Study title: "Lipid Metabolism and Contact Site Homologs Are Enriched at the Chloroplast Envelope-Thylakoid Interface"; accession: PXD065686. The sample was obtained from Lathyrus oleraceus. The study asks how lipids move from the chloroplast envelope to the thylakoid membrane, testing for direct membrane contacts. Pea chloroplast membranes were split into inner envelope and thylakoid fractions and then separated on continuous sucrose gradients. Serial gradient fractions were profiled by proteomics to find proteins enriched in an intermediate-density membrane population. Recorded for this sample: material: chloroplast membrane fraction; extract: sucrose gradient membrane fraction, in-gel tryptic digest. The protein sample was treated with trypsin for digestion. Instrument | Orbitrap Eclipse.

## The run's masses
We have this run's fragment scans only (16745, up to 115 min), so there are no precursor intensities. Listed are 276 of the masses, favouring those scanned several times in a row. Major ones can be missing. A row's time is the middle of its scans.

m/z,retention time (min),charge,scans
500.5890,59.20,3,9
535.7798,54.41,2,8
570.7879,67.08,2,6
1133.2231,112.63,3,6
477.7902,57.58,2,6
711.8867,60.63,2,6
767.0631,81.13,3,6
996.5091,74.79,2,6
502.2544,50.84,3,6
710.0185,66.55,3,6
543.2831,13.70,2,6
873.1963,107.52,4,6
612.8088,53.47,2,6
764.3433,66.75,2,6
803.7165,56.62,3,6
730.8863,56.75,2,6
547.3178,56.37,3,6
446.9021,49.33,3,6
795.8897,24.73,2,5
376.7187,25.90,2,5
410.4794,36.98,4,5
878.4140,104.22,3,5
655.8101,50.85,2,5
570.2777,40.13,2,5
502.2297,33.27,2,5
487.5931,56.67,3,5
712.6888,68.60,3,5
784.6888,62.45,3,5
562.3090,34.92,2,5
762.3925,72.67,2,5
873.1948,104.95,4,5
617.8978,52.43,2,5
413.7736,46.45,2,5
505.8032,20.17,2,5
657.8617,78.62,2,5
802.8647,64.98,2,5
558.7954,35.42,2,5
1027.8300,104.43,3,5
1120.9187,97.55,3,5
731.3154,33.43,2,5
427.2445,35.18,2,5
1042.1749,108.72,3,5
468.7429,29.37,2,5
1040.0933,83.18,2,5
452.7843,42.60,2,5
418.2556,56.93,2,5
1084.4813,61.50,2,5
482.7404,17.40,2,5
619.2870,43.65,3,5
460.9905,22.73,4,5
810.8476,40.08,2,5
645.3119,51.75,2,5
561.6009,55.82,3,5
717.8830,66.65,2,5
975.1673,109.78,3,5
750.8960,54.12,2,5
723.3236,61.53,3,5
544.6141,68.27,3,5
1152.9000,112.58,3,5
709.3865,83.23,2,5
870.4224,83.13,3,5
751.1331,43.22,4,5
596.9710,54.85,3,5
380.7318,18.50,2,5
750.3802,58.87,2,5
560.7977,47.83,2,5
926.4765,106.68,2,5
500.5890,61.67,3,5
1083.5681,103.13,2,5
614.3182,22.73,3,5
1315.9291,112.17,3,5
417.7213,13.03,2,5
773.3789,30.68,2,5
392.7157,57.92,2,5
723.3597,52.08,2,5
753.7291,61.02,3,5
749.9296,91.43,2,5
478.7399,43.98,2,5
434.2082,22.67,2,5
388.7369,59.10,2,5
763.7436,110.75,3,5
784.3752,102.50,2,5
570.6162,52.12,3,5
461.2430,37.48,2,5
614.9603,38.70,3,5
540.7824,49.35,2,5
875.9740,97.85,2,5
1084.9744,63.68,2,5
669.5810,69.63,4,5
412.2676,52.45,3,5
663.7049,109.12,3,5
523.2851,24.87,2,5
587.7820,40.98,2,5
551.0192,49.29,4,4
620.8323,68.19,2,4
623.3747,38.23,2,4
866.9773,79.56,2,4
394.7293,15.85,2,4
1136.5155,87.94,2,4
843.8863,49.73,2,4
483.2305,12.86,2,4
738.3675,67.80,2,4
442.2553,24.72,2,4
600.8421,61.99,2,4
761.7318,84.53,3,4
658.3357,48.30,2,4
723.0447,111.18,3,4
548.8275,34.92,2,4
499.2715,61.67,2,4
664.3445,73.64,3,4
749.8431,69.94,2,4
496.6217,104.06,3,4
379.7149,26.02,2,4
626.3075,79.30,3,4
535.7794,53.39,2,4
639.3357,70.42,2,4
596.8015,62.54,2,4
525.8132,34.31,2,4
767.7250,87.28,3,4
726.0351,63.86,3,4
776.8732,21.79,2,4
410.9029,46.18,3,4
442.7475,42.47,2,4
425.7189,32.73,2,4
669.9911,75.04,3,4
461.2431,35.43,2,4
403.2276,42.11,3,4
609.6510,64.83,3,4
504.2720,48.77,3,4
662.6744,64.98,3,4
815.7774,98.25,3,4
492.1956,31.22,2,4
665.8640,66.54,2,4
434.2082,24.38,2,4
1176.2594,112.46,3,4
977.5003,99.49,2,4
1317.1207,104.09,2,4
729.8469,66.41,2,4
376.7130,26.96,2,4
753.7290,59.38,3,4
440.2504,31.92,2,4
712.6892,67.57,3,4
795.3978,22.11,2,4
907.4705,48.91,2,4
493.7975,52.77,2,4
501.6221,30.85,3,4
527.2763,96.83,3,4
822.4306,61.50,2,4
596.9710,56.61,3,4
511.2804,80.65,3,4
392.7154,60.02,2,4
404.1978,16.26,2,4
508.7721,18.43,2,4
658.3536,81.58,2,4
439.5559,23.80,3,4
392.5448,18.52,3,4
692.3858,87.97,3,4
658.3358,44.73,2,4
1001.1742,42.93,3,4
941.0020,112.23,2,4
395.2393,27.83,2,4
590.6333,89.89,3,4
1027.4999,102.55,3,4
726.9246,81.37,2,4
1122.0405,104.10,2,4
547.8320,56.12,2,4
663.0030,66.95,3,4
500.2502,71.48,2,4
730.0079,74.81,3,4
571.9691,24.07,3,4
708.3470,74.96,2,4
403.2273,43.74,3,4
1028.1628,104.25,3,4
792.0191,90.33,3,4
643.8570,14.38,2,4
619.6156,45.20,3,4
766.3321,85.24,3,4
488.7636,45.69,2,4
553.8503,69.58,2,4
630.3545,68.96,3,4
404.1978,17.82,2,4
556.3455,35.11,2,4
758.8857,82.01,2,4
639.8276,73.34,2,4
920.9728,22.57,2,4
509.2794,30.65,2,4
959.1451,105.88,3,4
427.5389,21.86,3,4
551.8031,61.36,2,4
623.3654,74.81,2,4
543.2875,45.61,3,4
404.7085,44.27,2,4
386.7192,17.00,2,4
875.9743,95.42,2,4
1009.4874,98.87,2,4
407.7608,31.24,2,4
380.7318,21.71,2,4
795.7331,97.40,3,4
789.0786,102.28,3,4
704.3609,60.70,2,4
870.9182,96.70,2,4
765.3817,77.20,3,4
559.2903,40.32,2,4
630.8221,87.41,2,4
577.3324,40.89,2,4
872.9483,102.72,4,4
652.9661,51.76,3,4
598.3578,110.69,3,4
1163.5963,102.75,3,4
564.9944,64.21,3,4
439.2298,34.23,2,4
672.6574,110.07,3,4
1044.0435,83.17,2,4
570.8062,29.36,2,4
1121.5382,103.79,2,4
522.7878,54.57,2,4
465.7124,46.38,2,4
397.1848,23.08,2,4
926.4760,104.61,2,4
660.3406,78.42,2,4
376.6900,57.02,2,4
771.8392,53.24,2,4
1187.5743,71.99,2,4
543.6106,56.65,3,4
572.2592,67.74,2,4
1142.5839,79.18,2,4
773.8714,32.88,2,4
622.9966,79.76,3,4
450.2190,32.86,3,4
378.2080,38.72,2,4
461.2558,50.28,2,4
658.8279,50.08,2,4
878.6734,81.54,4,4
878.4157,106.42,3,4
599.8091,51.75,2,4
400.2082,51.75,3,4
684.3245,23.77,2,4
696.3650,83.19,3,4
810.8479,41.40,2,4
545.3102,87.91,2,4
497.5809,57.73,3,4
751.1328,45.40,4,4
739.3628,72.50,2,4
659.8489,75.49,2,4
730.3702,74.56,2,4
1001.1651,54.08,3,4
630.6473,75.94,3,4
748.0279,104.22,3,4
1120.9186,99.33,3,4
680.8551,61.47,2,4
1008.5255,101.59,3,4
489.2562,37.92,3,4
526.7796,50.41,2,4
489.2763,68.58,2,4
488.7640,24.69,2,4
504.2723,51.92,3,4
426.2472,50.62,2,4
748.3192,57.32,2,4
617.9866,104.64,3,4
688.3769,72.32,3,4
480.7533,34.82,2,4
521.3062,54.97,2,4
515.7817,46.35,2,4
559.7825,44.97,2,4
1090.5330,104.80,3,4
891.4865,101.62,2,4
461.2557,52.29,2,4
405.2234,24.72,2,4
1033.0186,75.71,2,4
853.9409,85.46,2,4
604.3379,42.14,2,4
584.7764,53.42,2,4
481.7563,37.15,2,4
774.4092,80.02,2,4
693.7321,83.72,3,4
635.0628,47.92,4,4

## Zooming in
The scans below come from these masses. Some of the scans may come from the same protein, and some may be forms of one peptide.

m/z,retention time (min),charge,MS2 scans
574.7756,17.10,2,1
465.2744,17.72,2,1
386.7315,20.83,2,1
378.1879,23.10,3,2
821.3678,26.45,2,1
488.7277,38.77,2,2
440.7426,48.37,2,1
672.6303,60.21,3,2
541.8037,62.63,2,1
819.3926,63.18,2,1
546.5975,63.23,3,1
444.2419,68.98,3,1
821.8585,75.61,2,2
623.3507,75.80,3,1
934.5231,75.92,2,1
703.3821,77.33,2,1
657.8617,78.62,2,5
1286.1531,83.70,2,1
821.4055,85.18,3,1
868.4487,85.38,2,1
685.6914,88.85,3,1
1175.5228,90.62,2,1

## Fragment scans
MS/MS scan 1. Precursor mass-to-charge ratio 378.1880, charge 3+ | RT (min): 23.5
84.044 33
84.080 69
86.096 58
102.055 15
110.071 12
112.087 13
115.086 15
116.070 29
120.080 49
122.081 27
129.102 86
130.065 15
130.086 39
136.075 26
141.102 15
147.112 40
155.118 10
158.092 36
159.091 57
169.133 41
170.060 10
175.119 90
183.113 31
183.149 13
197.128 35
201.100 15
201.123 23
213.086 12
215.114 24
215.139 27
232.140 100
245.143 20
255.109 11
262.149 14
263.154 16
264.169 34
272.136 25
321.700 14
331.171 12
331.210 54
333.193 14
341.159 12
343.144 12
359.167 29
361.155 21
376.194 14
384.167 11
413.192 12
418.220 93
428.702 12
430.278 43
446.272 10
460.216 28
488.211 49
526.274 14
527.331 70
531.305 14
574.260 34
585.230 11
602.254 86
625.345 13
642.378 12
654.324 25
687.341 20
Peak labels:
232.140  y(2)
418.220  y(3)
175.119  y(1)
602.254  b(5)
86.096  immonium L/I
159.091  immonium W
488.211  b(4)
158.092  y(1)-NH3
574.260  a(5)
84.044  immonium E-H2O
359.167  b(3)
460.216  a(4)
272.136  b(2)
215.114  y(2)-NH3
201.100  y(3)-NH3 2+
102.055  immonium E
531.305  y(4)
112.087  immonium R-NH3
331.171  a(3)
341.159  b(3)-H2O
255.109  b(2)-NH3
585.230  b(5)-NH3
Top candidate: RDSENLWGR (99%)
Source protein: Photosystem II protein D1 (psbA, P06585)

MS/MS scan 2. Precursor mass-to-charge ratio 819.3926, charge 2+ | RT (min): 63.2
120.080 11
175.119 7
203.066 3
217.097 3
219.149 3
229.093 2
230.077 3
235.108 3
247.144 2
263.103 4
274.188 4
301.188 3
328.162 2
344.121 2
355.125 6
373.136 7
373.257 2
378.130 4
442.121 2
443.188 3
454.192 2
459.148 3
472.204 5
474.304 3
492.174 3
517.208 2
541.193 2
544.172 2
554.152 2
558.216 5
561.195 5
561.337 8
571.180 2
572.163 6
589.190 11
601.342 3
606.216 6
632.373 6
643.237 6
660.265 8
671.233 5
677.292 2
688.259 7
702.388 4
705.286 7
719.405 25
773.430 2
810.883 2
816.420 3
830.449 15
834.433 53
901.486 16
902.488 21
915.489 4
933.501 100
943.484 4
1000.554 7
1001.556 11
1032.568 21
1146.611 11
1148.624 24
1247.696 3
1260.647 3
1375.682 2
Peak labels:
933.501  y(9)
834.433  y(8)
719.405  y(7)
1032.568  y(10)
1146.611  y(11)
589.190  b(5)-NH3
120.080  immonium F
561.337  y(5)
688.259  b(6)-NH3
175.119  y(1)
705.286  b(6)
606.216  b(5)
632.373  y(6)
915.489  y(9)-H2O
378.130  b(3)
274.188  y(2)
263.103  b(2)
230.077  internal-DN
492.174  b(4)
1260.647  y(12)
235.108  a(2)
816.420  y(8)-H2O
459.148  internal-DDNN
474.304  y(4)
443.188  internal-DNNV
344.121  internal-DNN
373.257  y(3)
328.162  internal-NNV
810.883  precursor-NH3 2+
677.292  a(6)
1375.682  y(13)
229.093  internal-NN
Top candidate: FDDNNVVDSASTVVR (99%)
Source protein: Nuclear transport factor 2 domain-containing protein (KIW84_035797, A0A9D4Y338)
Looks chimeric with: DSSTVFVAGATGQAGIR, charge 2, m/z 818.92; its peaks: b(2) 203.066, y(6) 601.342, y(7) 702.388, y(8) 773.430, y(9) 830.449, y(10) 901.486, y(11) 1000.554

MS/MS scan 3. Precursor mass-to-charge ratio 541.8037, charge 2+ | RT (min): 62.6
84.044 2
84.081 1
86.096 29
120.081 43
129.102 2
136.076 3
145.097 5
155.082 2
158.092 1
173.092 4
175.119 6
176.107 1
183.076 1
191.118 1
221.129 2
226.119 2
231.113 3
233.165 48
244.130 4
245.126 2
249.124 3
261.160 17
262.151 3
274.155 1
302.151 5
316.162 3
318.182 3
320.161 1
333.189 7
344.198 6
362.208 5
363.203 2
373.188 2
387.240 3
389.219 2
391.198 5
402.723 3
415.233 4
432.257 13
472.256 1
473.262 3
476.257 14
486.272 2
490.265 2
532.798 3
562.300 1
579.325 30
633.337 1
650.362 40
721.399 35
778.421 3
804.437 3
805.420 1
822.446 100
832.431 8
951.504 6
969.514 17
Peak labels:
822.446  y(8)
233.165  a(2)
120.081  immonium F
650.362  y(6)
721.399  y(7)
579.325  y(5)
86.096  immonium L/I
969.514  y(9)
261.160  b(2)
476.257  y(9)-H2O 2+
432.257  y(4)
333.189  y(3)
344.198  b(3)-H2O
951.504  y(9)-H2O
175.119  y(1)
362.208  b(3)
145.097  internal-TA-CO
391.198  internal-FTAA
302.151  internal-FTA-H2O
173.092  internal-TA
415.233  b(4)-H2O
244.130  internal-TAA
249.124  internal-FT
532.798  precursor-H2O 2+
262.151  y(2)
318.182  internal-AFV
402.723  y(8)-H2O 2+
231.113  internal-FT-H2O
804.437  y(8)-H2O
316.162  y(3)-NH3
221.129  internal-FT-CO
226.119  internal-TAA-H2O
245.126  y(2)-NH3
155.082  internal-TA-H2O
389.219  internal-AAFV
486.272  b(5)-H2O
562.300  y(5)-NH3
158.092  y(1)-NH3
320.161  internal-FTA
633.337  b(6)-H2O
805.420  y(8)-NH3
Top candidate: IFTAAFVASR (99%)
Source protein: PsbP domain-containing protein 2 (KIW84_051923, A0A9D5ABA6)

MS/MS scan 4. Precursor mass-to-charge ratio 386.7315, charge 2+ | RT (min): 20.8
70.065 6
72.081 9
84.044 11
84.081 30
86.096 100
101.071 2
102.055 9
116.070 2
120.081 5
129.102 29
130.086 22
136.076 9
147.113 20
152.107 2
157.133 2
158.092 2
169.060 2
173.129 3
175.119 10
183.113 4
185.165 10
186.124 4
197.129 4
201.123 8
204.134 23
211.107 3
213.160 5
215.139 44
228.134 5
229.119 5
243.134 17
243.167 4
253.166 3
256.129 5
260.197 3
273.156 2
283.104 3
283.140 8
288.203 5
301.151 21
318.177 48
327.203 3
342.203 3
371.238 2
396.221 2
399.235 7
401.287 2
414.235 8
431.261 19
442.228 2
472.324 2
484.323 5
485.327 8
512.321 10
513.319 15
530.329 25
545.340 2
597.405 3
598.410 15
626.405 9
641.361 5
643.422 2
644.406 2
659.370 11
Peak labels:
86.096  immonium L/I
318.177  y(3)
215.139  a(2)
84.081  immonium K-NH3
129.102  y(1)-H2O
530.329  y(5)
204.134  y(2)
130.086  y(1)-NH3
301.151  y(3)-NH3
147.113  y(1)
431.261  y(4)
243.134  b(2)
84.044  immonium E-H2O
659.370  y(6)
185.165  internal-VI-CO
72.081  immonium V
102.055  immonium E
201.123  internal-EV-CO
414.235  y(4)-NH3
229.119  internal-EV
228.134  internal-IN
213.160  internal-VI
641.361  y(6)-H2O
186.124  y(2)-H2O
211.107  internal-EV-H2O
327.203  internal-VIN
342.203  b(3)
Top candidate: LEVINGK (99%)
Source protein: Nuclear transport factor 2 domain-containing protein (KIW84_035797, A0A9D4Y338)

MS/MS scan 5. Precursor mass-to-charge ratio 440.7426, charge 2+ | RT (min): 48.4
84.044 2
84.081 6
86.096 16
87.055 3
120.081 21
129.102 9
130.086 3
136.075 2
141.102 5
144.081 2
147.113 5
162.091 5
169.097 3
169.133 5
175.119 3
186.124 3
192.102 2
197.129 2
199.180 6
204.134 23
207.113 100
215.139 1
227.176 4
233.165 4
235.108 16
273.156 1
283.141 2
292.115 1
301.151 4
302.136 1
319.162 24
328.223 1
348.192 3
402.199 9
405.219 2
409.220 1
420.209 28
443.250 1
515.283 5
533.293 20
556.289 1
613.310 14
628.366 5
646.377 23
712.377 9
Peak labels:
207.113  a(2)
420.209  y(4)
319.162  y(3)
204.134  y(2)
646.377  y(6)
120.081  immonium F
533.293  y(5)
235.108  b(2)
86.096  immonium L/I
402.199  y(4)-H2O
129.102  y(1)-H2O
199.180  internal-LL-CO
84.081  immonium K-NH3
628.366  y(6)-H2O
515.283  y(5)-H2O
147.113  y(1)
301.151  y(3)-H2O
227.176  internal-LL
348.192  b(3)
186.124  y(2)-H2O
130.086  y(1)-NH3
197.129  internal-LT-H2O
443.250  internal-LLTN[+0.9840]
302.136  y(3)-NH3
328.223  internal-LLT
215.139  internal-LT
Top candidate: SFLLTN[+0.9840]GK (99%)
Source protein: Phytoene dehydrogenase (KIW84_052927, A0A9D4WQ12)

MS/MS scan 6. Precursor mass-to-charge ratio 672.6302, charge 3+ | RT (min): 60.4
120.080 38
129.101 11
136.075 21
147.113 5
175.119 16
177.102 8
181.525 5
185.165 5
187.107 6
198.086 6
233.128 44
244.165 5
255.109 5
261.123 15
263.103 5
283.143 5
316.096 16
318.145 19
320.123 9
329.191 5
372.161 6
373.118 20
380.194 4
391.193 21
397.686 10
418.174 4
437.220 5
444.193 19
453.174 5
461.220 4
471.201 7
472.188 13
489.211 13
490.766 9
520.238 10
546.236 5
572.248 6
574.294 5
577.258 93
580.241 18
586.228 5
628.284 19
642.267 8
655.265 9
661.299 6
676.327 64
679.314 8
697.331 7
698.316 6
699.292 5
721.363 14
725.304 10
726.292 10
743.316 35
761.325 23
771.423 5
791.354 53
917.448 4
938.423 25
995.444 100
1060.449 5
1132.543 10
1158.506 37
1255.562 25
Peak labels:
995.444  y(9)
577.258  y(5)
676.327  y(6)
791.354  y(7)
233.128  internal-PY-CO
120.080  immonium F
1158.506  y(10)
743.316  b(9)-H2O
1255.562  y(11)
938.423  y(8)
761.325  b(9)
136.075  immonium Y
391.193  y(3)
373.118  b(4)-NH3
318.145  internal-PYG
628.284  y(11) 2+
580.241  internal-PYGFD
175.119  y(1)
316.096  b(3)-NH3
261.123  internal-PY
472.188  b(5)-NH3
489.211  b(5)
520.238  y(4)
320.123  internal-GFD
679.314  internal-PYGFDV
642.267  b(8)-H2O
471.201  b(5)-H2O
697.331  b(9)-CH4SO
698.316  y(13)-H2O 2+
263.103  internal-FD
1060.449  b(12)-H2O
586.228  b(7)-NH3
546.236  b(6)
461.220  a(5)
Top candidate: QGM[+15.9949]GVGGGTPYGFDVGESER (99%)
Source protein: peptidylprolyl isomerase (KIW84_062100, A0A9D4W605)

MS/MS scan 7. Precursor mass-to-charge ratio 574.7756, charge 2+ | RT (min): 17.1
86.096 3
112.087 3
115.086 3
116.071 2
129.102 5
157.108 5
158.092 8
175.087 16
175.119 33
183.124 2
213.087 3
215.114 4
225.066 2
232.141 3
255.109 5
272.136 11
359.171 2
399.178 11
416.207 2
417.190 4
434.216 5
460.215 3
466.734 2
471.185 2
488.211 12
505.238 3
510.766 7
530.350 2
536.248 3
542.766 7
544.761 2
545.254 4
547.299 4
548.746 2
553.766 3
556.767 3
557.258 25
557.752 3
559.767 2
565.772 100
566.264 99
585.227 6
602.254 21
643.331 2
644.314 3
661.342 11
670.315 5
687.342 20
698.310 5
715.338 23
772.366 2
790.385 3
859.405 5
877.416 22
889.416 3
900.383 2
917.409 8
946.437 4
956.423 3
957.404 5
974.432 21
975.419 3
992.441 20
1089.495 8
Against scan 1, the neutral mass is about 15.99 Da heavier. Shared peaks include that scan's b(2), b(3), b(4), b(5), y(1) and y(2). Moved by the same mass: that scan's y(3) to 434.216, y(4) to 547.299.
Peak labels:
565.772  precursor-H2O 2+
566.264  precursor-NH3 2+
175.119  y(1)
715.338  b(6)
877.416  y(7)
974.432  b(8)
602.254  b(5)
992.441  y(8)
687.342  a(6)
488.211  b(4)
661.342  y(5)
272.136  b(2)
917.409  b(7)
158.092  y(1)-NH3
585.227  b(5)-NH3
698.310  b(6)-NH3
157.108  y(1)-H2O
859.405  y(7)-H2O
255.109  b(2)-NH3
434.216  y(3)
957.404  b(8)-NH3
215.114  y(2)-NH3
417.190  y(3)-NH3
547.299  y(4)
946.437  a(8)
790.385  y(6)
889.416  a(7)
112.087  immonium R-NH3
975.419  y(8)-NH3
956.423  b(8)-H2O
232.141  y(2)
86.096  immonium L/I
644.314  y(5)-NH3
460.215  a(4)
471.185  b(4)-NH3
359.171  b(3)
900.383  b(7)-NH3
416.207  y(3)-H2O
Top candidate: RDSENLW[+15.9949]GR (90%)
Source protein: Photosystem II protein D1 (psbA, P06585)

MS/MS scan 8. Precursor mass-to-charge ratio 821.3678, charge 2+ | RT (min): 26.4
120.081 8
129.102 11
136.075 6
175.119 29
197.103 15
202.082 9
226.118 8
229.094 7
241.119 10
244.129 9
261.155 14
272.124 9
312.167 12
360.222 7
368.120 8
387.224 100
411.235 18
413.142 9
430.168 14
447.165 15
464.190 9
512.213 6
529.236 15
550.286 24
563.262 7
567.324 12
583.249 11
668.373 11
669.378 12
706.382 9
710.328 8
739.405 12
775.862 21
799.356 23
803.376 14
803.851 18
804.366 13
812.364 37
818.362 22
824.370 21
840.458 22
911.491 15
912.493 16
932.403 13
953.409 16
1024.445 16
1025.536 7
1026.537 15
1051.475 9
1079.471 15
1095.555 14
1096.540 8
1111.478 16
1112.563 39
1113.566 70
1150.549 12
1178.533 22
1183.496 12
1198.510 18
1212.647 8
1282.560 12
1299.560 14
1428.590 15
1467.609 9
Peak labels:
812.364  precursor-H2O 2+
175.119  y(1)
1178.533  b(11)
818.362  b(8)
824.370  y(6)
1198.510  y(10)
1111.478  y(9)
953.409  y(7)
1024.445  y(8)
1079.471  b(10)
1428.590  y(12)
197.103  b(2)-NH3
447.165  y(3)-NH3
1299.560  y(11)
932.403  b(9)
1150.549  a(11)
464.190  y(3)
1467.609  b(13)
1051.475  a(10)
710.328  y(5)
120.081  immonium F
563.262  y(4)
Top candidate: GRETSSAENFVC[+57.0215]ER (99%)
Source protein: Thionin-like protein (KIW84_075611, A0A9D4VUF7)

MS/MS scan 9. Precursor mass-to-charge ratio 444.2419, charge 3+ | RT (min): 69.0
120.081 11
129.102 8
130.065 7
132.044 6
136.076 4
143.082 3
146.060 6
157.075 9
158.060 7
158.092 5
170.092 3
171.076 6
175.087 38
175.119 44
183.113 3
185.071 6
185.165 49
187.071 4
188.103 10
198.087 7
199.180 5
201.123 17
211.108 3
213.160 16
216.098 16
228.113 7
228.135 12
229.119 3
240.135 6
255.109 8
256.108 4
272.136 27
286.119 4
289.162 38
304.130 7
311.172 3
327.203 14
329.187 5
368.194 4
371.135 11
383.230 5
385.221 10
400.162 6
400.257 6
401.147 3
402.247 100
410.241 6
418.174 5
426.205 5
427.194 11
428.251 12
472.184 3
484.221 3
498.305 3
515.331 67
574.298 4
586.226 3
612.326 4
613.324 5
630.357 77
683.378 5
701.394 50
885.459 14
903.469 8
Peak labels:
402.247  y(3)
630.357  y(5)
515.331  y(4)
701.394  y(6)
185.165  a(2)
175.119  y(1)
289.162  y(2)
272.136  y(2)-NH3
201.123  internal-DI-CO
213.160  b(2)
216.098  internal-NT
885.459  y(7)-H2O
327.203  b(3)
228.135  internal-IN
428.251  b(4)
188.103  internal-NT-CO
385.221  y(3)-NH3
903.469  y(7)
198.087  internal-NT-H2O
304.130  internal-TW[+15.9949]
400.162  internal-NTW[+15.9949]-H2O
410.241  b(4)-H2O
400.257  a(4)
158.092  y(1)-NH3
418.174  internal-NTW[+15.9949]
683.378  y(6)-H2O
286.119  internal-TW[+15.9949]-H2O
187.071  internal-AD
229.119  internal-DI
498.305  y(4)-NH3
Top candidate: VINTW[+15.9949]ADIINR (90%)
Source protein: Photosystem II protein D1 (psbA, P06585)

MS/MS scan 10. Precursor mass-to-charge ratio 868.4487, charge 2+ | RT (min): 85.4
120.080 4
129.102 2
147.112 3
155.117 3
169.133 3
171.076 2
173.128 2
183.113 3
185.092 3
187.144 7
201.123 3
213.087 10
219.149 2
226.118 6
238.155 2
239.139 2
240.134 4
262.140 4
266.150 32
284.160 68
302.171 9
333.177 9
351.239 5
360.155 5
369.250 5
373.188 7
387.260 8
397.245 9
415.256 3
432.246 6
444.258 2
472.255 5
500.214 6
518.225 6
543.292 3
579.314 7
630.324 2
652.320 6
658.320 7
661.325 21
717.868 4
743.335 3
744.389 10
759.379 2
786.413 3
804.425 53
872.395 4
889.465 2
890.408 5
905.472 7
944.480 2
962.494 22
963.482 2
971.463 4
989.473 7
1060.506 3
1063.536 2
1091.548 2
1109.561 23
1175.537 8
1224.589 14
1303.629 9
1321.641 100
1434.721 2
Peak labels:
1321.641  y(12)
284.160  b(3)-H2O
804.425  y(7)
1109.561  y(10)
962.494  y(9)
661.325  y(12) 2+
1224.589  y(11)
213.087  internal-PD
1303.629  y(12)-H2O
333.177  y(3)
397.245  b(4)-H2O
302.171  b(3)
387.260  a(4)
658.320  internal-PQFVAD
579.314  y(5)
373.188  internal-PQF
905.472  y(8)
652.320  y(12)-H2O 2+
432.246  y(4)
518.225  internal-PDFGT
226.118  internal-PQ
472.255  internal-PQFV
360.155  internal-PDF
262.140  y(2)
717.868  y(13) 2+
120.080  immonium F
201.123  b(2)
147.112  y(1)
543.292  internal-PQFVA
185.092  internal-PD-CO
183.113  b(2)-H2O
415.256  b(4)
786.413  y(7)-H2O
944.480  y(9)-H2O
759.379  y(14)-H2O 2+
1091.548  y(10)-H2O
173.128  a(2)
129.102  y(1)-H2O
1434.721  y(13)
Top candidate: LSTLPDFGTPQFVADK (99%)
Source protein: PsbP domain-containing protein 2 (KIW84_051923, A0A9D5ABA6)

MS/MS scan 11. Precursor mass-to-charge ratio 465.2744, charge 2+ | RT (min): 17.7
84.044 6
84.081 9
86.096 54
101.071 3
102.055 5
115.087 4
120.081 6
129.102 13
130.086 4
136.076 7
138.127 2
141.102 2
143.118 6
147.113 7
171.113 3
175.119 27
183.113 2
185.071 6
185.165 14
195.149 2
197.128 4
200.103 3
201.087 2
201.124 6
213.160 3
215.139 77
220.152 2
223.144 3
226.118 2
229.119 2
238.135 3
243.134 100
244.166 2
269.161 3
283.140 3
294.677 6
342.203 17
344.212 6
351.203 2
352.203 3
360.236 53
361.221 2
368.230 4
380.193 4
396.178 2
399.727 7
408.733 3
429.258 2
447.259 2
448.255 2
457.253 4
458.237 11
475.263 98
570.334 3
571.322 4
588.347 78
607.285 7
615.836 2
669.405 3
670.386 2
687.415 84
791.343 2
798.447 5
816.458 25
Against scan 4, this peptide measures about 157.09 Da heavier. Recurring here: scan 4's b(2) and b(3). Moved by the same mass: that scan's y(3) to 475.263 (y(4) here), y(4) to 588.347 (y(5) here), y(5) to 687.415 (y(6) here), y(6) to 816.458 (y(7) here).
Peak labels:
243.134  b(2)
475.263  y(4)
687.415  y(6)
588.347  y(5)
215.139  a(2)
86.096  immonium L/I
360.236  y(3)
175.119  y(1)
816.458  y(7)
342.203  b(3)
185.165  internal-VI-CO
458.237  y(4)-NH3
84.081  immonium K-NH3
399.727  y(7)-H2O 2+
294.677  y(5) 2+
201.124  internal-EV-CO
84.044  immonium E-H2O
344.212  y(6) 2+
102.055  immonium E
798.447  y(7)-H2O
457.253  y(4)-H2O
571.322  y(5)-NH3
408.733  y(7) 2+
213.160  internal-VI
238.135  y(4) 2+
229.119  internal-EV
670.386  y(6)-NH3
Top candidate: LEVIN[+0.9840]GKR (98%)
Source protein: Nuclear transport factor 2 domain-containing protein (KIW84_035797, A0A9D4Y338)

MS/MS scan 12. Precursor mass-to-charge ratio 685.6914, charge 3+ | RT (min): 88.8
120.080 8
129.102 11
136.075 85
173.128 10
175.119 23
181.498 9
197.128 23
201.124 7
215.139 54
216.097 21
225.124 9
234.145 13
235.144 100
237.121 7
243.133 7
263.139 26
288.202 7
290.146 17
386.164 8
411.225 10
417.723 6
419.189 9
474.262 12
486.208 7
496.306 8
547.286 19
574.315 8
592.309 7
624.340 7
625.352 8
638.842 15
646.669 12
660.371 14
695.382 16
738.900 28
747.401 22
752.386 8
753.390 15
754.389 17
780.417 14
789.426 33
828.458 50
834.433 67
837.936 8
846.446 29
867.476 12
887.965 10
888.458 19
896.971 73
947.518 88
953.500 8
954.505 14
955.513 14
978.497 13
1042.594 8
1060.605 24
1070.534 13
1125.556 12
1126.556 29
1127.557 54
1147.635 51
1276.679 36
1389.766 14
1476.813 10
Peak labels:
235.144  a(2)
947.518  y(8)
136.075  immonium Y
896.971  y(16) 2+
834.433  y(7)
215.139  internal-LE-CO
1147.635  y(10)
1276.679  y(11)
789.426  y(14) 2+
846.446  y(15) 2+
738.900  y(13) 2+
263.139  b(2)
1060.605  y(9)
175.119  y(1)
747.401  y(6)
216.097  internal-TN
888.458  y(16)-NH3 2+
547.286  y(4)
290.146  y(2)
695.382  y(12) 2+
638.842  y(11) 2+
1389.766  y(12)
660.371  y(5)
780.417  y(14)-H2O 2+
978.497  y(17) 2+
474.262  y(8) 2+
887.965  y(16)-H2O 2+
173.128  internal-SL-CO
419.189  y(3)
225.124  internal-LE-H2O
837.936  y(15)-NH3 2+
1042.594  y(9)-H2O
574.315  y(10) 2+
201.124  internal-SL
243.133  internal-LE
417.723  y(7) 2+
Top candidate: VYTNTSLESILSSIKEDR (99%)
Source protein: DUF7755 domain-containing protein (KIW84_071858, A0A9D4VLN9)

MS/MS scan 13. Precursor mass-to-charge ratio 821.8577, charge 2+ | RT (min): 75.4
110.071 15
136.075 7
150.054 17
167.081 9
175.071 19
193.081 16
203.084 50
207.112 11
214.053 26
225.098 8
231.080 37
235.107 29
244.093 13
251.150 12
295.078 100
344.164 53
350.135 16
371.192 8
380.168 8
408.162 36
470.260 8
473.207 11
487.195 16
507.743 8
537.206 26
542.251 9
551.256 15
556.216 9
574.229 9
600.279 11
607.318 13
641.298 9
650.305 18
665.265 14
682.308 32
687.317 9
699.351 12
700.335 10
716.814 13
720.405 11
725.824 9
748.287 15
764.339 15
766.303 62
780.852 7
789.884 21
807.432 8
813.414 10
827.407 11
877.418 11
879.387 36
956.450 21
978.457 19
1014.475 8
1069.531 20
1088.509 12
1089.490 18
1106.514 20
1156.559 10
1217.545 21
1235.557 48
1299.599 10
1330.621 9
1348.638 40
Peak labels:
295.078  b(2)
766.303  y(7)
344.164  b(3)-CH4SO
1235.557  y(11)
1348.638  y(12)
231.080  b(2)-CH4SO
879.387  y(8)
408.162  b(3)
682.308  b(11) 2+
235.107  internal-SF
537.206  b(4)
1217.545  y(11)-H2O
1106.514  y(10)
175.071  y(2)-H2O
978.457  y(9)
1089.490  y(10)-NH3
487.195  internal-HSFD
193.081  y(2)
350.135  internal-SFD
110.071  immonium H
764.339  b(6)
551.256  b(9) 2+
748.287  y(7)-H2O
665.265  b(5)
716.814  b(12)-H2O 2+
251.150  internal-LH
1088.509  y(10)-H2O
877.418  b(7)
473.207  b(4)-CH4SO
207.112  internal-SF-CO
813.414  b(7)-CH4SO
1299.599  b(11)-CH4SO
700.335  b(6)-CH4SO
542.251  b(9)-H2O 2+
725.824  b(12) 2+
1330.621  y(12)-H2O
1014.475  b(8)
470.260  internal-LEQV
507.743  b(8) 2+
225.098  internal-HS
380.168  a(3)
371.192  internal-LEQ
Top candidate: M[+15.9949]M[+15.9949]LEQVLHSFDSSS (99%)
Source protein: PsbP domain-containing protein 2 (KIW84_051923, A0A9D5ABA6)

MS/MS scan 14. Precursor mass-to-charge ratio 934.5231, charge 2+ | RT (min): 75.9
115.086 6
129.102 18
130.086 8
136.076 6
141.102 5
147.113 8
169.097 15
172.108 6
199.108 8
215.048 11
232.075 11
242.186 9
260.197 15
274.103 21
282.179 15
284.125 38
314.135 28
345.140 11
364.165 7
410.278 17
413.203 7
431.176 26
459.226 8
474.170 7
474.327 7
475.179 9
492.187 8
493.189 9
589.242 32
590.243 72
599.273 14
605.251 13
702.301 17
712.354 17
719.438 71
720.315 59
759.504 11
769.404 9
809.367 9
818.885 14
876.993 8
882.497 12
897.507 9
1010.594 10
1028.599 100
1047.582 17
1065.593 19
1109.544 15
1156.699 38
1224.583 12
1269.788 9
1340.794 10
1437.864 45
Peak labels:
1028.599  y(10)
719.438  y(14) 2+
1437.864  y(14)
284.125  b(3)-H2O
1156.699  y(11)
431.176  b(4)
129.102  y(1)-H2O
410.278  internal-PAIK
712.354  b(7)
1109.544  b(11)
260.197  y(2)
282.179  internal-PAI
169.097  internal-PA
599.273  b(6)
759.504  y(7)
345.140  internal-GDAT
1340.794  y(13)
1010.594  y(10)-H2O
1269.788  y(12)
242.186  y(2)-H2O
147.113  y(1)
130.086  y(1)-NH3
474.327  y(4)
413.203  internal-SVEP
141.102  internal-PA-CO
Top candidate: DSVEPAIKPGDATLTLIK (99%)
Source protein: Nuclear transport factor 2 domain-containing protein (KIW84_035797, A0A9D4Y338)

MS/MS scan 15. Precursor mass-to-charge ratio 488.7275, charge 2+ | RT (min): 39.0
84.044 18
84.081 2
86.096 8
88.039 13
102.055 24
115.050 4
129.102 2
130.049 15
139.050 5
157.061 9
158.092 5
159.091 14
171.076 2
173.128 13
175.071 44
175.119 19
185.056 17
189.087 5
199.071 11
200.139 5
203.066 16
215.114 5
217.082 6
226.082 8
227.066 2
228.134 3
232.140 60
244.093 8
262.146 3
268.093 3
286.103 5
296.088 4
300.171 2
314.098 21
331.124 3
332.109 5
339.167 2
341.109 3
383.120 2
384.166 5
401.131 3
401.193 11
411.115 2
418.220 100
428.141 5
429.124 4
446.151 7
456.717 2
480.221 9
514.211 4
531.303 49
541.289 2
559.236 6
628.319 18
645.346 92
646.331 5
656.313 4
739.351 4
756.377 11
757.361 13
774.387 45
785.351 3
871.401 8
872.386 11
Against scan 1, this peptide measures about 156.10 Da lighter. Shared peaks include scan 1's y(1), y(2), y(3) and y(4). Moved by the same mass: that scan's b(3) to 203.066 (b(2) here), b(4) to 332.109 (b(3) here), b(5) to 446.151 (b(4) here).
Peak labels:
418.220  y(3)
645.346  y(5)
232.140  y(2)
531.303  y(4)
774.387  y(6)
175.071  a(2)
102.055  immonium E
314.098  b(3)-H2O
175.119  y(1)
84.044  immonium E-H2O
628.319  y(5)-NH3
185.056  b(2)-H2O
203.066  b(2)
159.091  immonium W
88.039  a(1)
757.361  y(6)-NH3
401.193  y(3)-NH3
199.071  internal-SE-H2O
756.377  y(6)-H2O
244.093  internal-EN
226.082  internal-EN-H2O
86.096  immonium L/I
446.151  b(4)
217.082  internal-SE
559.236  b(5)
189.087  internal-SE-CO
215.114  y(2)-NH3
428.141  b(4)-H2O
200.139  internal-NL-CO
158.092  y(1)-NH3
332.109  b(3)
429.124  b(4)-NH3
228.134  internal-NL
331.124  internal-SEN
300.171  internal-LW
Top candidate: DSENLWGR (99%)
Source protein: Photosystem II protein D1 (psbA, P06585)

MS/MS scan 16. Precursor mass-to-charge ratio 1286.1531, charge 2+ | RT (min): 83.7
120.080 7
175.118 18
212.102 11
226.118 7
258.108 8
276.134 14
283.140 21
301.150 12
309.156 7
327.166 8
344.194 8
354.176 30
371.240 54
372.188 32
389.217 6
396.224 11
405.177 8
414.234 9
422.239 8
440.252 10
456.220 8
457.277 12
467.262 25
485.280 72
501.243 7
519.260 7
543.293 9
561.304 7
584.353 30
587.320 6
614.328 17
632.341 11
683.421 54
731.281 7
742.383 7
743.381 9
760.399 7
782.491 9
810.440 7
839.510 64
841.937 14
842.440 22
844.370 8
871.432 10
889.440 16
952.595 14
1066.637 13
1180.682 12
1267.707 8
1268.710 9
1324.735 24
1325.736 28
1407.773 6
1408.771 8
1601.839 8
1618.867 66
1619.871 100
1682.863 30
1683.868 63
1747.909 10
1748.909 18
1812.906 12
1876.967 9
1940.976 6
Peak labels:
1619.871  y(16)-CH4SO isotope
1618.867  y(16)-CH4SO
839.510  y(8)
683.421  y(6)
371.240  y(3)
372.188  b(5)
354.176  b(5)-H2O
1682.863  y(16)
584.353  y(5)
1325.736  y(13) isotope
467.262  b(6)-H2O
1324.735  y(13)
842.440  y(16) 2+ isotope
283.140  b(4)-H2O
1748.909  y(17)-CH4SO isotope
175.118  y(1)
614.328  b(7)-H2O
889.440  b(9)
276.134  internal-FQ
841.937  y(16) 2+
952.595  y(9)
1066.637  y(10)
1180.682  y(11)
301.150  b(4)
632.341  b(7)
212.102  internal-PN
871.432  b(9)-H2O
1747.909  y(17)-CH4SO
1268.710  y(12) isotope
782.491  y(7)
405.177  internal-FQE
1267.707  y(12)
258.108  internal-QE
1408.771  y(14)-CH4SO isotope
344.194  a(5)
760.399  b(8)
120.080  immonium F
742.383  b(8)-H2O
389.217  internal-LFQ
1407.773  y(14)-CH4SO
Top candidate: AGATALFQEPNM[+15.9949]GSNNIGVVVNPVR (98%)
Source protein: PsbP domain-containing protein 2 (KIW84_051923, A0A9D5ABA6)

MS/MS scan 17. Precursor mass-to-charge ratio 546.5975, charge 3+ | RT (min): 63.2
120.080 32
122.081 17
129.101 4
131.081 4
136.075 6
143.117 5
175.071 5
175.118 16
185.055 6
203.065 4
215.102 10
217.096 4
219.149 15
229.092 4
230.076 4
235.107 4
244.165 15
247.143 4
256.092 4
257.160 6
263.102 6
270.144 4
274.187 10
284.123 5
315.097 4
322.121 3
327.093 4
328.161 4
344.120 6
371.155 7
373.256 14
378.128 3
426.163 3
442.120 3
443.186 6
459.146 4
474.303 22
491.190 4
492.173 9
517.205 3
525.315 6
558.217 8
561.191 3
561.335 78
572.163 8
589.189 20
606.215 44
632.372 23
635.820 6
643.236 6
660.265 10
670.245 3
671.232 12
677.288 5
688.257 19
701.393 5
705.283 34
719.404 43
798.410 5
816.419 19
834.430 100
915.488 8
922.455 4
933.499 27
Same neutral mass as scan 2, at another charge and at about the same time. Shared peaks include scan 2's y(2), y(3), y(4), y(5), y(6), y(7), y(8) and y(9).
Peak labels:
834.430  y(8)
561.335  y(5)
606.215  b(5)
719.404  y(7)
705.283  b(6)
120.080  immonium F
933.499  y(9)
632.372  y(6)
474.303  y(4)
589.189  b(5)-NH3
816.419  y(8)-H2O
688.257  b(6)-NH3
175.118  y(1)
373.256  y(3)
274.187  y(2)
215.102  internal-VD
492.173  b(4)
915.488  y(9)-H2O
443.186  internal-DNNV
185.055  internal-DS-H2O
263.102  b(2)
257.160  y(2)-NH3
344.120  internal-DNN
701.393  y(7)-H2O
175.071  internal-DS-CO
677.288  a(6)
230.076  internal-DN
459.146  internal-DDNN
235.107  a(2)
203.065  internal-DS
328.161  internal-NNV
229.092  internal-NN
378.128  b(3)
Top candidate: FDDNNVVDSASTVVR (99%)
Source protein: Nuclear transport factor 2 domain-containing protein (KIW84_035797, A0A9D4Y338)

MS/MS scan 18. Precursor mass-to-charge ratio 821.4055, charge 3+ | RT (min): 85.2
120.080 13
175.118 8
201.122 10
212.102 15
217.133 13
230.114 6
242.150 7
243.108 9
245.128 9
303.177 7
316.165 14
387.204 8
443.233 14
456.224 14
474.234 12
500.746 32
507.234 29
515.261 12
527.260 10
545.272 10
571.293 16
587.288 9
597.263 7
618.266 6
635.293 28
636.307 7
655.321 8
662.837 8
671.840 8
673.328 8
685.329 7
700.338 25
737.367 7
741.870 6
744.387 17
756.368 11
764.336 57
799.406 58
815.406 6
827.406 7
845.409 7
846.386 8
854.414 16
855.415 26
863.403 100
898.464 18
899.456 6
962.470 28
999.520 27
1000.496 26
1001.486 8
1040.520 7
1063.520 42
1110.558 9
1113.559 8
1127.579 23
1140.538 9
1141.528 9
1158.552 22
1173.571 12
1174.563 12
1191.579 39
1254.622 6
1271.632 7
Peak labels:
863.403  y(7)
799.406  y(7)-CH4SO
764.336  y(6)
1063.520  y(9)
1191.579  y(10)
507.234  y(4)
635.293  y(5)
962.470  y(8)
999.520  y(9)-CH4SO
700.338  y(6)-CH4SO
1127.579  y(10)-CH4SO
1158.552  b(13)
571.293  y(5)-CH4SO
212.102  internal-QT-H2O
316.165  internal-PFA
443.233  y(4)-CH4SO
456.224  b(5)-H2O
120.080  immonium F
217.133  internal-PF-CO
515.261  internal-PFAAQ
474.234  b(5)
1173.571  y(10)-H2O
756.368  b(8)-H2O
527.260  b(6)-H2O
545.272  b(6)
201.122  internal-TV
243.108  internal-AGN
245.128  internal-PF
1140.538  b(13)-H2O
1141.528  b(13)-NH3
587.288  y(10)-H2O 2+
655.321  b(7)-H2O
175.118  y(1)
673.328  b(7)
387.204  internal-PFAA
1271.632  b(14)
303.177  y(2)
827.406  b(9)-H2O
845.409  b(9)
242.150  internal-IQ
815.406  precursor-H2O 3+
230.114  internal-QT
618.266  y(5)-NH3
Top candidate: GTPFAAQTAAGNAIQTVVEQGM[+15.9949]QR (99%)
Source protein: Small ribosomal subunit protein uS11c (rps11, P06587)

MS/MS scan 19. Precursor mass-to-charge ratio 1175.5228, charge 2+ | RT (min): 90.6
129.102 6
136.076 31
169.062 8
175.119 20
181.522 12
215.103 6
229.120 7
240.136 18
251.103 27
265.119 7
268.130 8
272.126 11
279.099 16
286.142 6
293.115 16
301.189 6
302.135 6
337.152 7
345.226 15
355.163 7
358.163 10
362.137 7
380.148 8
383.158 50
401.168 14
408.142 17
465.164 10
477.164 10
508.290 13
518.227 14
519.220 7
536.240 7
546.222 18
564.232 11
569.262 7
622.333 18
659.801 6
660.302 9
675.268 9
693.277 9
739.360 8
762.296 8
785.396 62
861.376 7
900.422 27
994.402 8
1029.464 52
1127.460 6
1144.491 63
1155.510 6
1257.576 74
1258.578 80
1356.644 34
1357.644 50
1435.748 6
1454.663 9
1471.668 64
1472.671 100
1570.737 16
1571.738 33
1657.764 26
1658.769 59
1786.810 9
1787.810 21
Peak labels:
1472.671  y(12) isotope
1258.578  y(10) isotope
1257.576  y(10)
1471.668  y(12)
1144.491  y(9)
785.396  y(6)
1029.464  y(8)
1357.644  y(11) isotope
383.158  b(4)-H2O
1356.644  y(11)
136.076  immonium Y
251.103  internal-DY-CO
900.422  y(7)
1657.764  y(14)
175.119  y(1)
622.333  y(5)
546.222  b(5)-H2O
408.142  internal-DYE
1570.737  y(13)
279.099  internal-DY
293.115  internal-YE
345.226  y(3)
401.168  b(4)
508.290  y(4)
564.232  b(5)
272.126  internal-GVD
358.163  internal-LDE
693.277  b(6)
1786.810  y(15)
675.268  b(6)-H2O
994.402  b(9)
380.148  internal-YES
762.296  b(7)-H2O
268.130  b(3)-H2O
169.062  b(2)-H2O
536.240  a(5)
265.119  internal-YE-CO
229.120  internal-LD
362.137  internal-YES-H2O
286.142  b(3)
302.135  internal-SVD
1127.460  y(9)-NH3
215.103  internal-VD
Top candidate: EGVDYESVDVLDEDYNYGLR (99%)
Source protein: Bifunctional monothiol glutaredoxin-S16 (KIW84_076692, A0A9D4VYI3)

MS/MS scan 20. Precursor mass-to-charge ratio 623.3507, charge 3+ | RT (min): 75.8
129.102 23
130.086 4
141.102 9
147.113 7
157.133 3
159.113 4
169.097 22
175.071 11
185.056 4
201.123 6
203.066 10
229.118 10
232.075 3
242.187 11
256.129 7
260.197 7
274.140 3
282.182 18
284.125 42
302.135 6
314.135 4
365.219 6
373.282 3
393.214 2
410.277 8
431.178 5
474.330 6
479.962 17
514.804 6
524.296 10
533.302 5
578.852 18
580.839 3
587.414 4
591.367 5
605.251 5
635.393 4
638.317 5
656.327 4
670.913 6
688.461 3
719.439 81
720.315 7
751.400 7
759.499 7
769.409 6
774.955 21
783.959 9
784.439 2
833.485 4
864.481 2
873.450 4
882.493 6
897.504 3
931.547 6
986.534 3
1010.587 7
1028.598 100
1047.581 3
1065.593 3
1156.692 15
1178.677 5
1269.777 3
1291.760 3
The same neutral mass as scan 14, in a different charge state and at about the same time. The peaks in common include that scan's y(1), y(2), y(4), y(7), y(10), y(11), y(12) and y(14) 2+.
Peak labels:
1028.598  y(10)
719.439  y(14) 2+
284.125  b(3)-H2O
129.102  y(1)-H2O
169.097  internal-PA
774.955  y(15)-H2O 2+
578.852  y(11) 2+
282.182  internal-PAI
1156.692  y(11)
242.187  y(2)-H2O
175.071  a(2)
203.066  b(2)
229.118  internal-VE
783.959  y(15) 2+
141.102  internal-PA-CO
410.277  internal-PAIK
147.113  y(1)
1010.587  y(10)-H2O
260.197  y(2)
759.499  y(7)
514.804  y(10) 2+
302.135  b(3)
670.913  y(13) 2+
201.123  internal-VE-CO
474.330  y(4)
931.547  y(9)
431.178  b(4)
130.086  y(1)-NH3
635.393  y(12) 2+
185.056  b(2)-H2O
587.414  y(5)
373.282  y(3)
688.461  y(6)
1269.777  y(12)
274.140  a(3)
Top candidate: DSVEPAIKPGDATLTLIK (99%)
Source protein: Nuclear transport factor 2 domain-containing protein (KIW84_035797, A0A9D4Y338)

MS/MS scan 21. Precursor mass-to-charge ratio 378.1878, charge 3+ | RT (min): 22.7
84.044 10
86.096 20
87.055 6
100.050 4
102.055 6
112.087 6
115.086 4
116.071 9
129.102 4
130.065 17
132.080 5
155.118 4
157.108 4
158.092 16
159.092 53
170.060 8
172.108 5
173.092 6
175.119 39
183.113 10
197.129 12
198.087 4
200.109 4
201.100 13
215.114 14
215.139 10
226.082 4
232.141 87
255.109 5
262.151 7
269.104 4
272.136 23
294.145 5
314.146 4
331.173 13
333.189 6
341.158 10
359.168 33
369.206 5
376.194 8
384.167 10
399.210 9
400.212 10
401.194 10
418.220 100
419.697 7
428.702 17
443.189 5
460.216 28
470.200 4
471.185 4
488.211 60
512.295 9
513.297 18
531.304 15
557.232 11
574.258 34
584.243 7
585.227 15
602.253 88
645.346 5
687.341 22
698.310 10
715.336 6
Same precursor as scan 1. Recurring here: that scan's b(2), b(3), b(4), b(5), y(1), y(2), y(3) and y(4).
Peak labels:
418.220  y(3)
602.253  b(5)
232.141  y(2)
488.211  b(4)
159.092  immonium W
175.119  y(1)
574.258  a(5)
359.168  b(3)
460.216  a(4)
272.136  b(2)
687.341  a(6)
86.096  immonium L/I
513.297  y(4)-H2O
158.092  y(1)-NH3
531.304  y(4)
585.227  b(5)-NH3
215.114  y(2)-NH3
201.100  y(3)-NH3 2+
331.173  a(3)
341.158  b(3)-H2O
400.212  y(3)-H2O
401.194  y(3)-NH3
698.310  b(6)-NH3
84.044  immonium E-H2O
584.243  b(5)-H2O
102.055  immonium E
715.336  b(6)
87.055  immonium N
112.087  immonium R-NH3
255.109  b(2)-NH3
645.346  y(5)
471.185  b(4)-NH3
157.108  y(1)-H2O
470.200  b(4)-H2O
Top candidate: RDSENLWGR (99%)
Source protein: Photosystem II protein D1 (psbA, P06585)

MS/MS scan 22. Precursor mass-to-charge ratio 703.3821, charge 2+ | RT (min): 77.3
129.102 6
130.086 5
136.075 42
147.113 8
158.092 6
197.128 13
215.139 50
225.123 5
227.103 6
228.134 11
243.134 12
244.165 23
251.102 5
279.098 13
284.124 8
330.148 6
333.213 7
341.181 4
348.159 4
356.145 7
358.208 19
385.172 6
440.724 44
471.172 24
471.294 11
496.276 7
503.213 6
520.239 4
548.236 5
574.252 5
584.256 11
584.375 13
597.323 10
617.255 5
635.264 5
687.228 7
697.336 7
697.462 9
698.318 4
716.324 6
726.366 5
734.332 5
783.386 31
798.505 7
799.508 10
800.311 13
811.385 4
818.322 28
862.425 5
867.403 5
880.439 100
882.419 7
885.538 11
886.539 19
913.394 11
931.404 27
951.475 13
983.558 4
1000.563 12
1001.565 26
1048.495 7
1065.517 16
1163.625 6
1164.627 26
Peak labels:
215.139  a(2)
136.075  immonium Y
244.165  y(2)
358.208  y(3)
584.375  y(5)
243.134  b(2)
1000.563  y(9)
885.538  y(8)
471.294  y(4)
697.462  y(6)
147.113  y(1)
798.505  y(7)
1163.625  y(10)
503.213  b(4)-H2O
129.102  y(1)-H2O
225.123  b(2)-H2O
130.086  y(1)-NH3
341.181  y(3)-NH3
Top candidate: ELYDSTLLLNPK (99%)
Source protein: DUF7755 domain-containing protein (KIW84_071858, A0A9D4VLN9)
Looks chimeric with: ISM[+15.9949]PEEDLLNAPGETYSVK, charge 3, m/z 703.67; its peaks: y(3) 333.213, b(3) 348.159, y(4) 496.276, b(5) 574.252, y(5) 597.323, y(6) 726.366, y(7) 783.386, b(7) 818.322, y(8) 880.439, b(8) 931.404, y(9) 951.475, y(10) 1065.517

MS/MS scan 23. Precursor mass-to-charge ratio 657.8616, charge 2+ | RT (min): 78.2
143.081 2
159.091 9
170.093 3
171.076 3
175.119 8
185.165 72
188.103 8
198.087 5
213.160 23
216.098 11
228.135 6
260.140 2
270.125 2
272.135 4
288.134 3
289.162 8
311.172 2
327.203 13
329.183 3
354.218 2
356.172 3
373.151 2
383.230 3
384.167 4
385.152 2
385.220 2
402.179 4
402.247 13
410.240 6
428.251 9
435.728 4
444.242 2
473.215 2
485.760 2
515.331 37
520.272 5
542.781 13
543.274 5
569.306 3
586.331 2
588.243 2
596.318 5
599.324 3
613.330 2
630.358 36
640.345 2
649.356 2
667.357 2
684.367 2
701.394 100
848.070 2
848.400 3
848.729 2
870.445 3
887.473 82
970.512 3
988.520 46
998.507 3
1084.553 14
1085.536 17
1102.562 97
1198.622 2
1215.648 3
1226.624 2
Against scan 9, the neutral mass is about 16.00 Da lighter. The peaks in common include scan 9's b(3), b(4), y(1), y(2), y(3), y(4), y(5) and y(6). Shifted by that mass: that scan's y(7) to 887.473.
Peak labels:
701.394  y(6)
1102.562  y(9)
887.473  y(7)
185.165  a(2)
988.520  y(8)
515.331  y(4)
630.358  y(5)
213.160  b(2)
1085.536  y(9)-NH3
1084.553  y(9)-H2O
542.781  y(9)-H2O 2+
327.203  b(3)
402.247  y(3)
216.098  internal-NT
159.091  immonium W
428.251  b(4)
175.119  y(1)
289.162  y(2)
188.103  internal-NT-CO
410.240  b(4)-H2O
228.135  internal-IN
543.274  y(9)-NH3 2+
198.087  internal-NT-H2O
596.318  b(5)-H2O
272.135  y(2)-NH3
402.179  internal-NTW
384.167  internal-NTW-H2O
435.728  y(7)-NH3 2+
970.512  y(8)-H2O
599.324  y(10)-H2O 2+
329.183  internal-INT
1215.648  y(10)
288.134  internal-TW
870.445  y(7)-NH3
311.172  internal-INT-H2O
260.140  internal-TW-CO
444.242  y(7) 2+
373.151  internal-WAD
485.760  y(8)-H2O 2+
613.330  y(5)-NH3
385.220  y(3)-NH3
270.125  internal-TW-H2O
473.215  internal-NTWA
684.367  y(6)-NH3
1198.622  y(10)-NH3
667.357  b(6)-H2O
Top candidate: VINTWADIINR (99%)
Source protein: Photosystem II protein D1 (psbA, P06585)

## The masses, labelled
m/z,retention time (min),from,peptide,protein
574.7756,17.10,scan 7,RDSENLW[+15.9949]GR,psbA
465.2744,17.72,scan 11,LEVIN[+0.9840]GKR,Nuclear transport factor 2 domain-containing protein (A0A9D4Y338)
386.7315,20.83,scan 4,LEVINGK,Nuclear transport factor 2 domain-containing protein (A0A9D4Y338)
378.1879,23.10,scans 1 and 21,RDSENLWGR,psbA
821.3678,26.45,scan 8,GRETSSAENFVC[+57.0215]ER,Thionin-like protein (A0A9D4VUF7)
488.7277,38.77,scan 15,DSENLWGR,psbA
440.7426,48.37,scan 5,SFLLTN[+0.9840]GK,Phytoene dehydrogenase (A0A9D4WQ12)
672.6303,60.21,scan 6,QGM[+15.9949]GVGGGTPYGFDVGESER,peptidylprolyl isomerase (A0A9D4W605)
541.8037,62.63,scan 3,IFTAAFVASR,PsbP domain-containing protein 2 (A0A9D5ABA6)
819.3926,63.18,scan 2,FDDNNVVDSASTVVR,Nuclear transport factor 2 domain-containing protein (A0A9D4Y338)
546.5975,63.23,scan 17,FDDNNVVDSASTVVR,Nuclear transport factor 2 domain-containing protein (A0A9D4Y338)
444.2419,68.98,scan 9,VINTW[+15.9949]ADIINR,psbA
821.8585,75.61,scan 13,M[+15.9949]M[+15.9949]LEQVLHSFDSSS,PsbP domain-containing protein 2 (A0A9D5ABA6)
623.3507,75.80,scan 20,DSVEPAIKPGDATLTLIK,Nuclear transport factor 2 domain-containing protein (A0A9D4Y338)
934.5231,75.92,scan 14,DSVEPAIKPGDATLTLIK,Nuclear transport factor 2 domain-containing protein (A0A9D4Y338)
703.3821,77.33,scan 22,ELYDSTLLLNPK,DUF7755 domain-containing protein (A0A9D4VLN9)
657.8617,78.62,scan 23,VINTWADIINR,psbA
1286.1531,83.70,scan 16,AGATALFQEPNM[+15.9949]GSNNIGVVVNPVR,PsbP domain-containing protein 2 (A0A9D5ABA6)
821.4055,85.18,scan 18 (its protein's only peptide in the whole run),GTPFAAQTAAGNAIQTVVEQGM[+15.9949]QR,rps11 (rests on one peptide)
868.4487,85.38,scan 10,LSTLPDFGTPQFVADK,PsbP domain-containing protein 2 (A0A9D5ABA6)
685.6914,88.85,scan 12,VYTNTSLESILSSIKEDR,DUF7755 domain-containing protein (A0A9D4VLN9)
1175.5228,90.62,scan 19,EGVDYESVDVLDEDYNYGLR,Bifunctional monothiol glutaredoxin-S16 (A0A9D4VYI3)

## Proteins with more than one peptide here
- Scans 1, 7, 9, 15, 21 and 23: 3 peptides of Photosystem II protein D1 (psbA, P06585). These scans cover residues 8-16 and 313-323 of its 353 residues.
- Scans 2, 4, 11, 14, 17 and 20: 4 peptides of Nuclear transport factor 2 domain-containing protein (KIW84_035797, A0A9D4Y338). These scans cover residues 67-81, 174-181 and 188-205 of its 221 residues.
- Scans 3, 10, 13 and 16: 4 peptides of PsbP domain-containing protein 2 (KIW84_051923, A0A9D5ABA6). These scans cover residues 107-147, 194-203 and 226-239 of its 239 residues.
- Scans 12 and 22: 2 peptides of DUF7755 domain-containing protein (KIW84_071858, A0A9D4VLN9). These scans cover residues 76-93 and 254-265 of its 413 residues.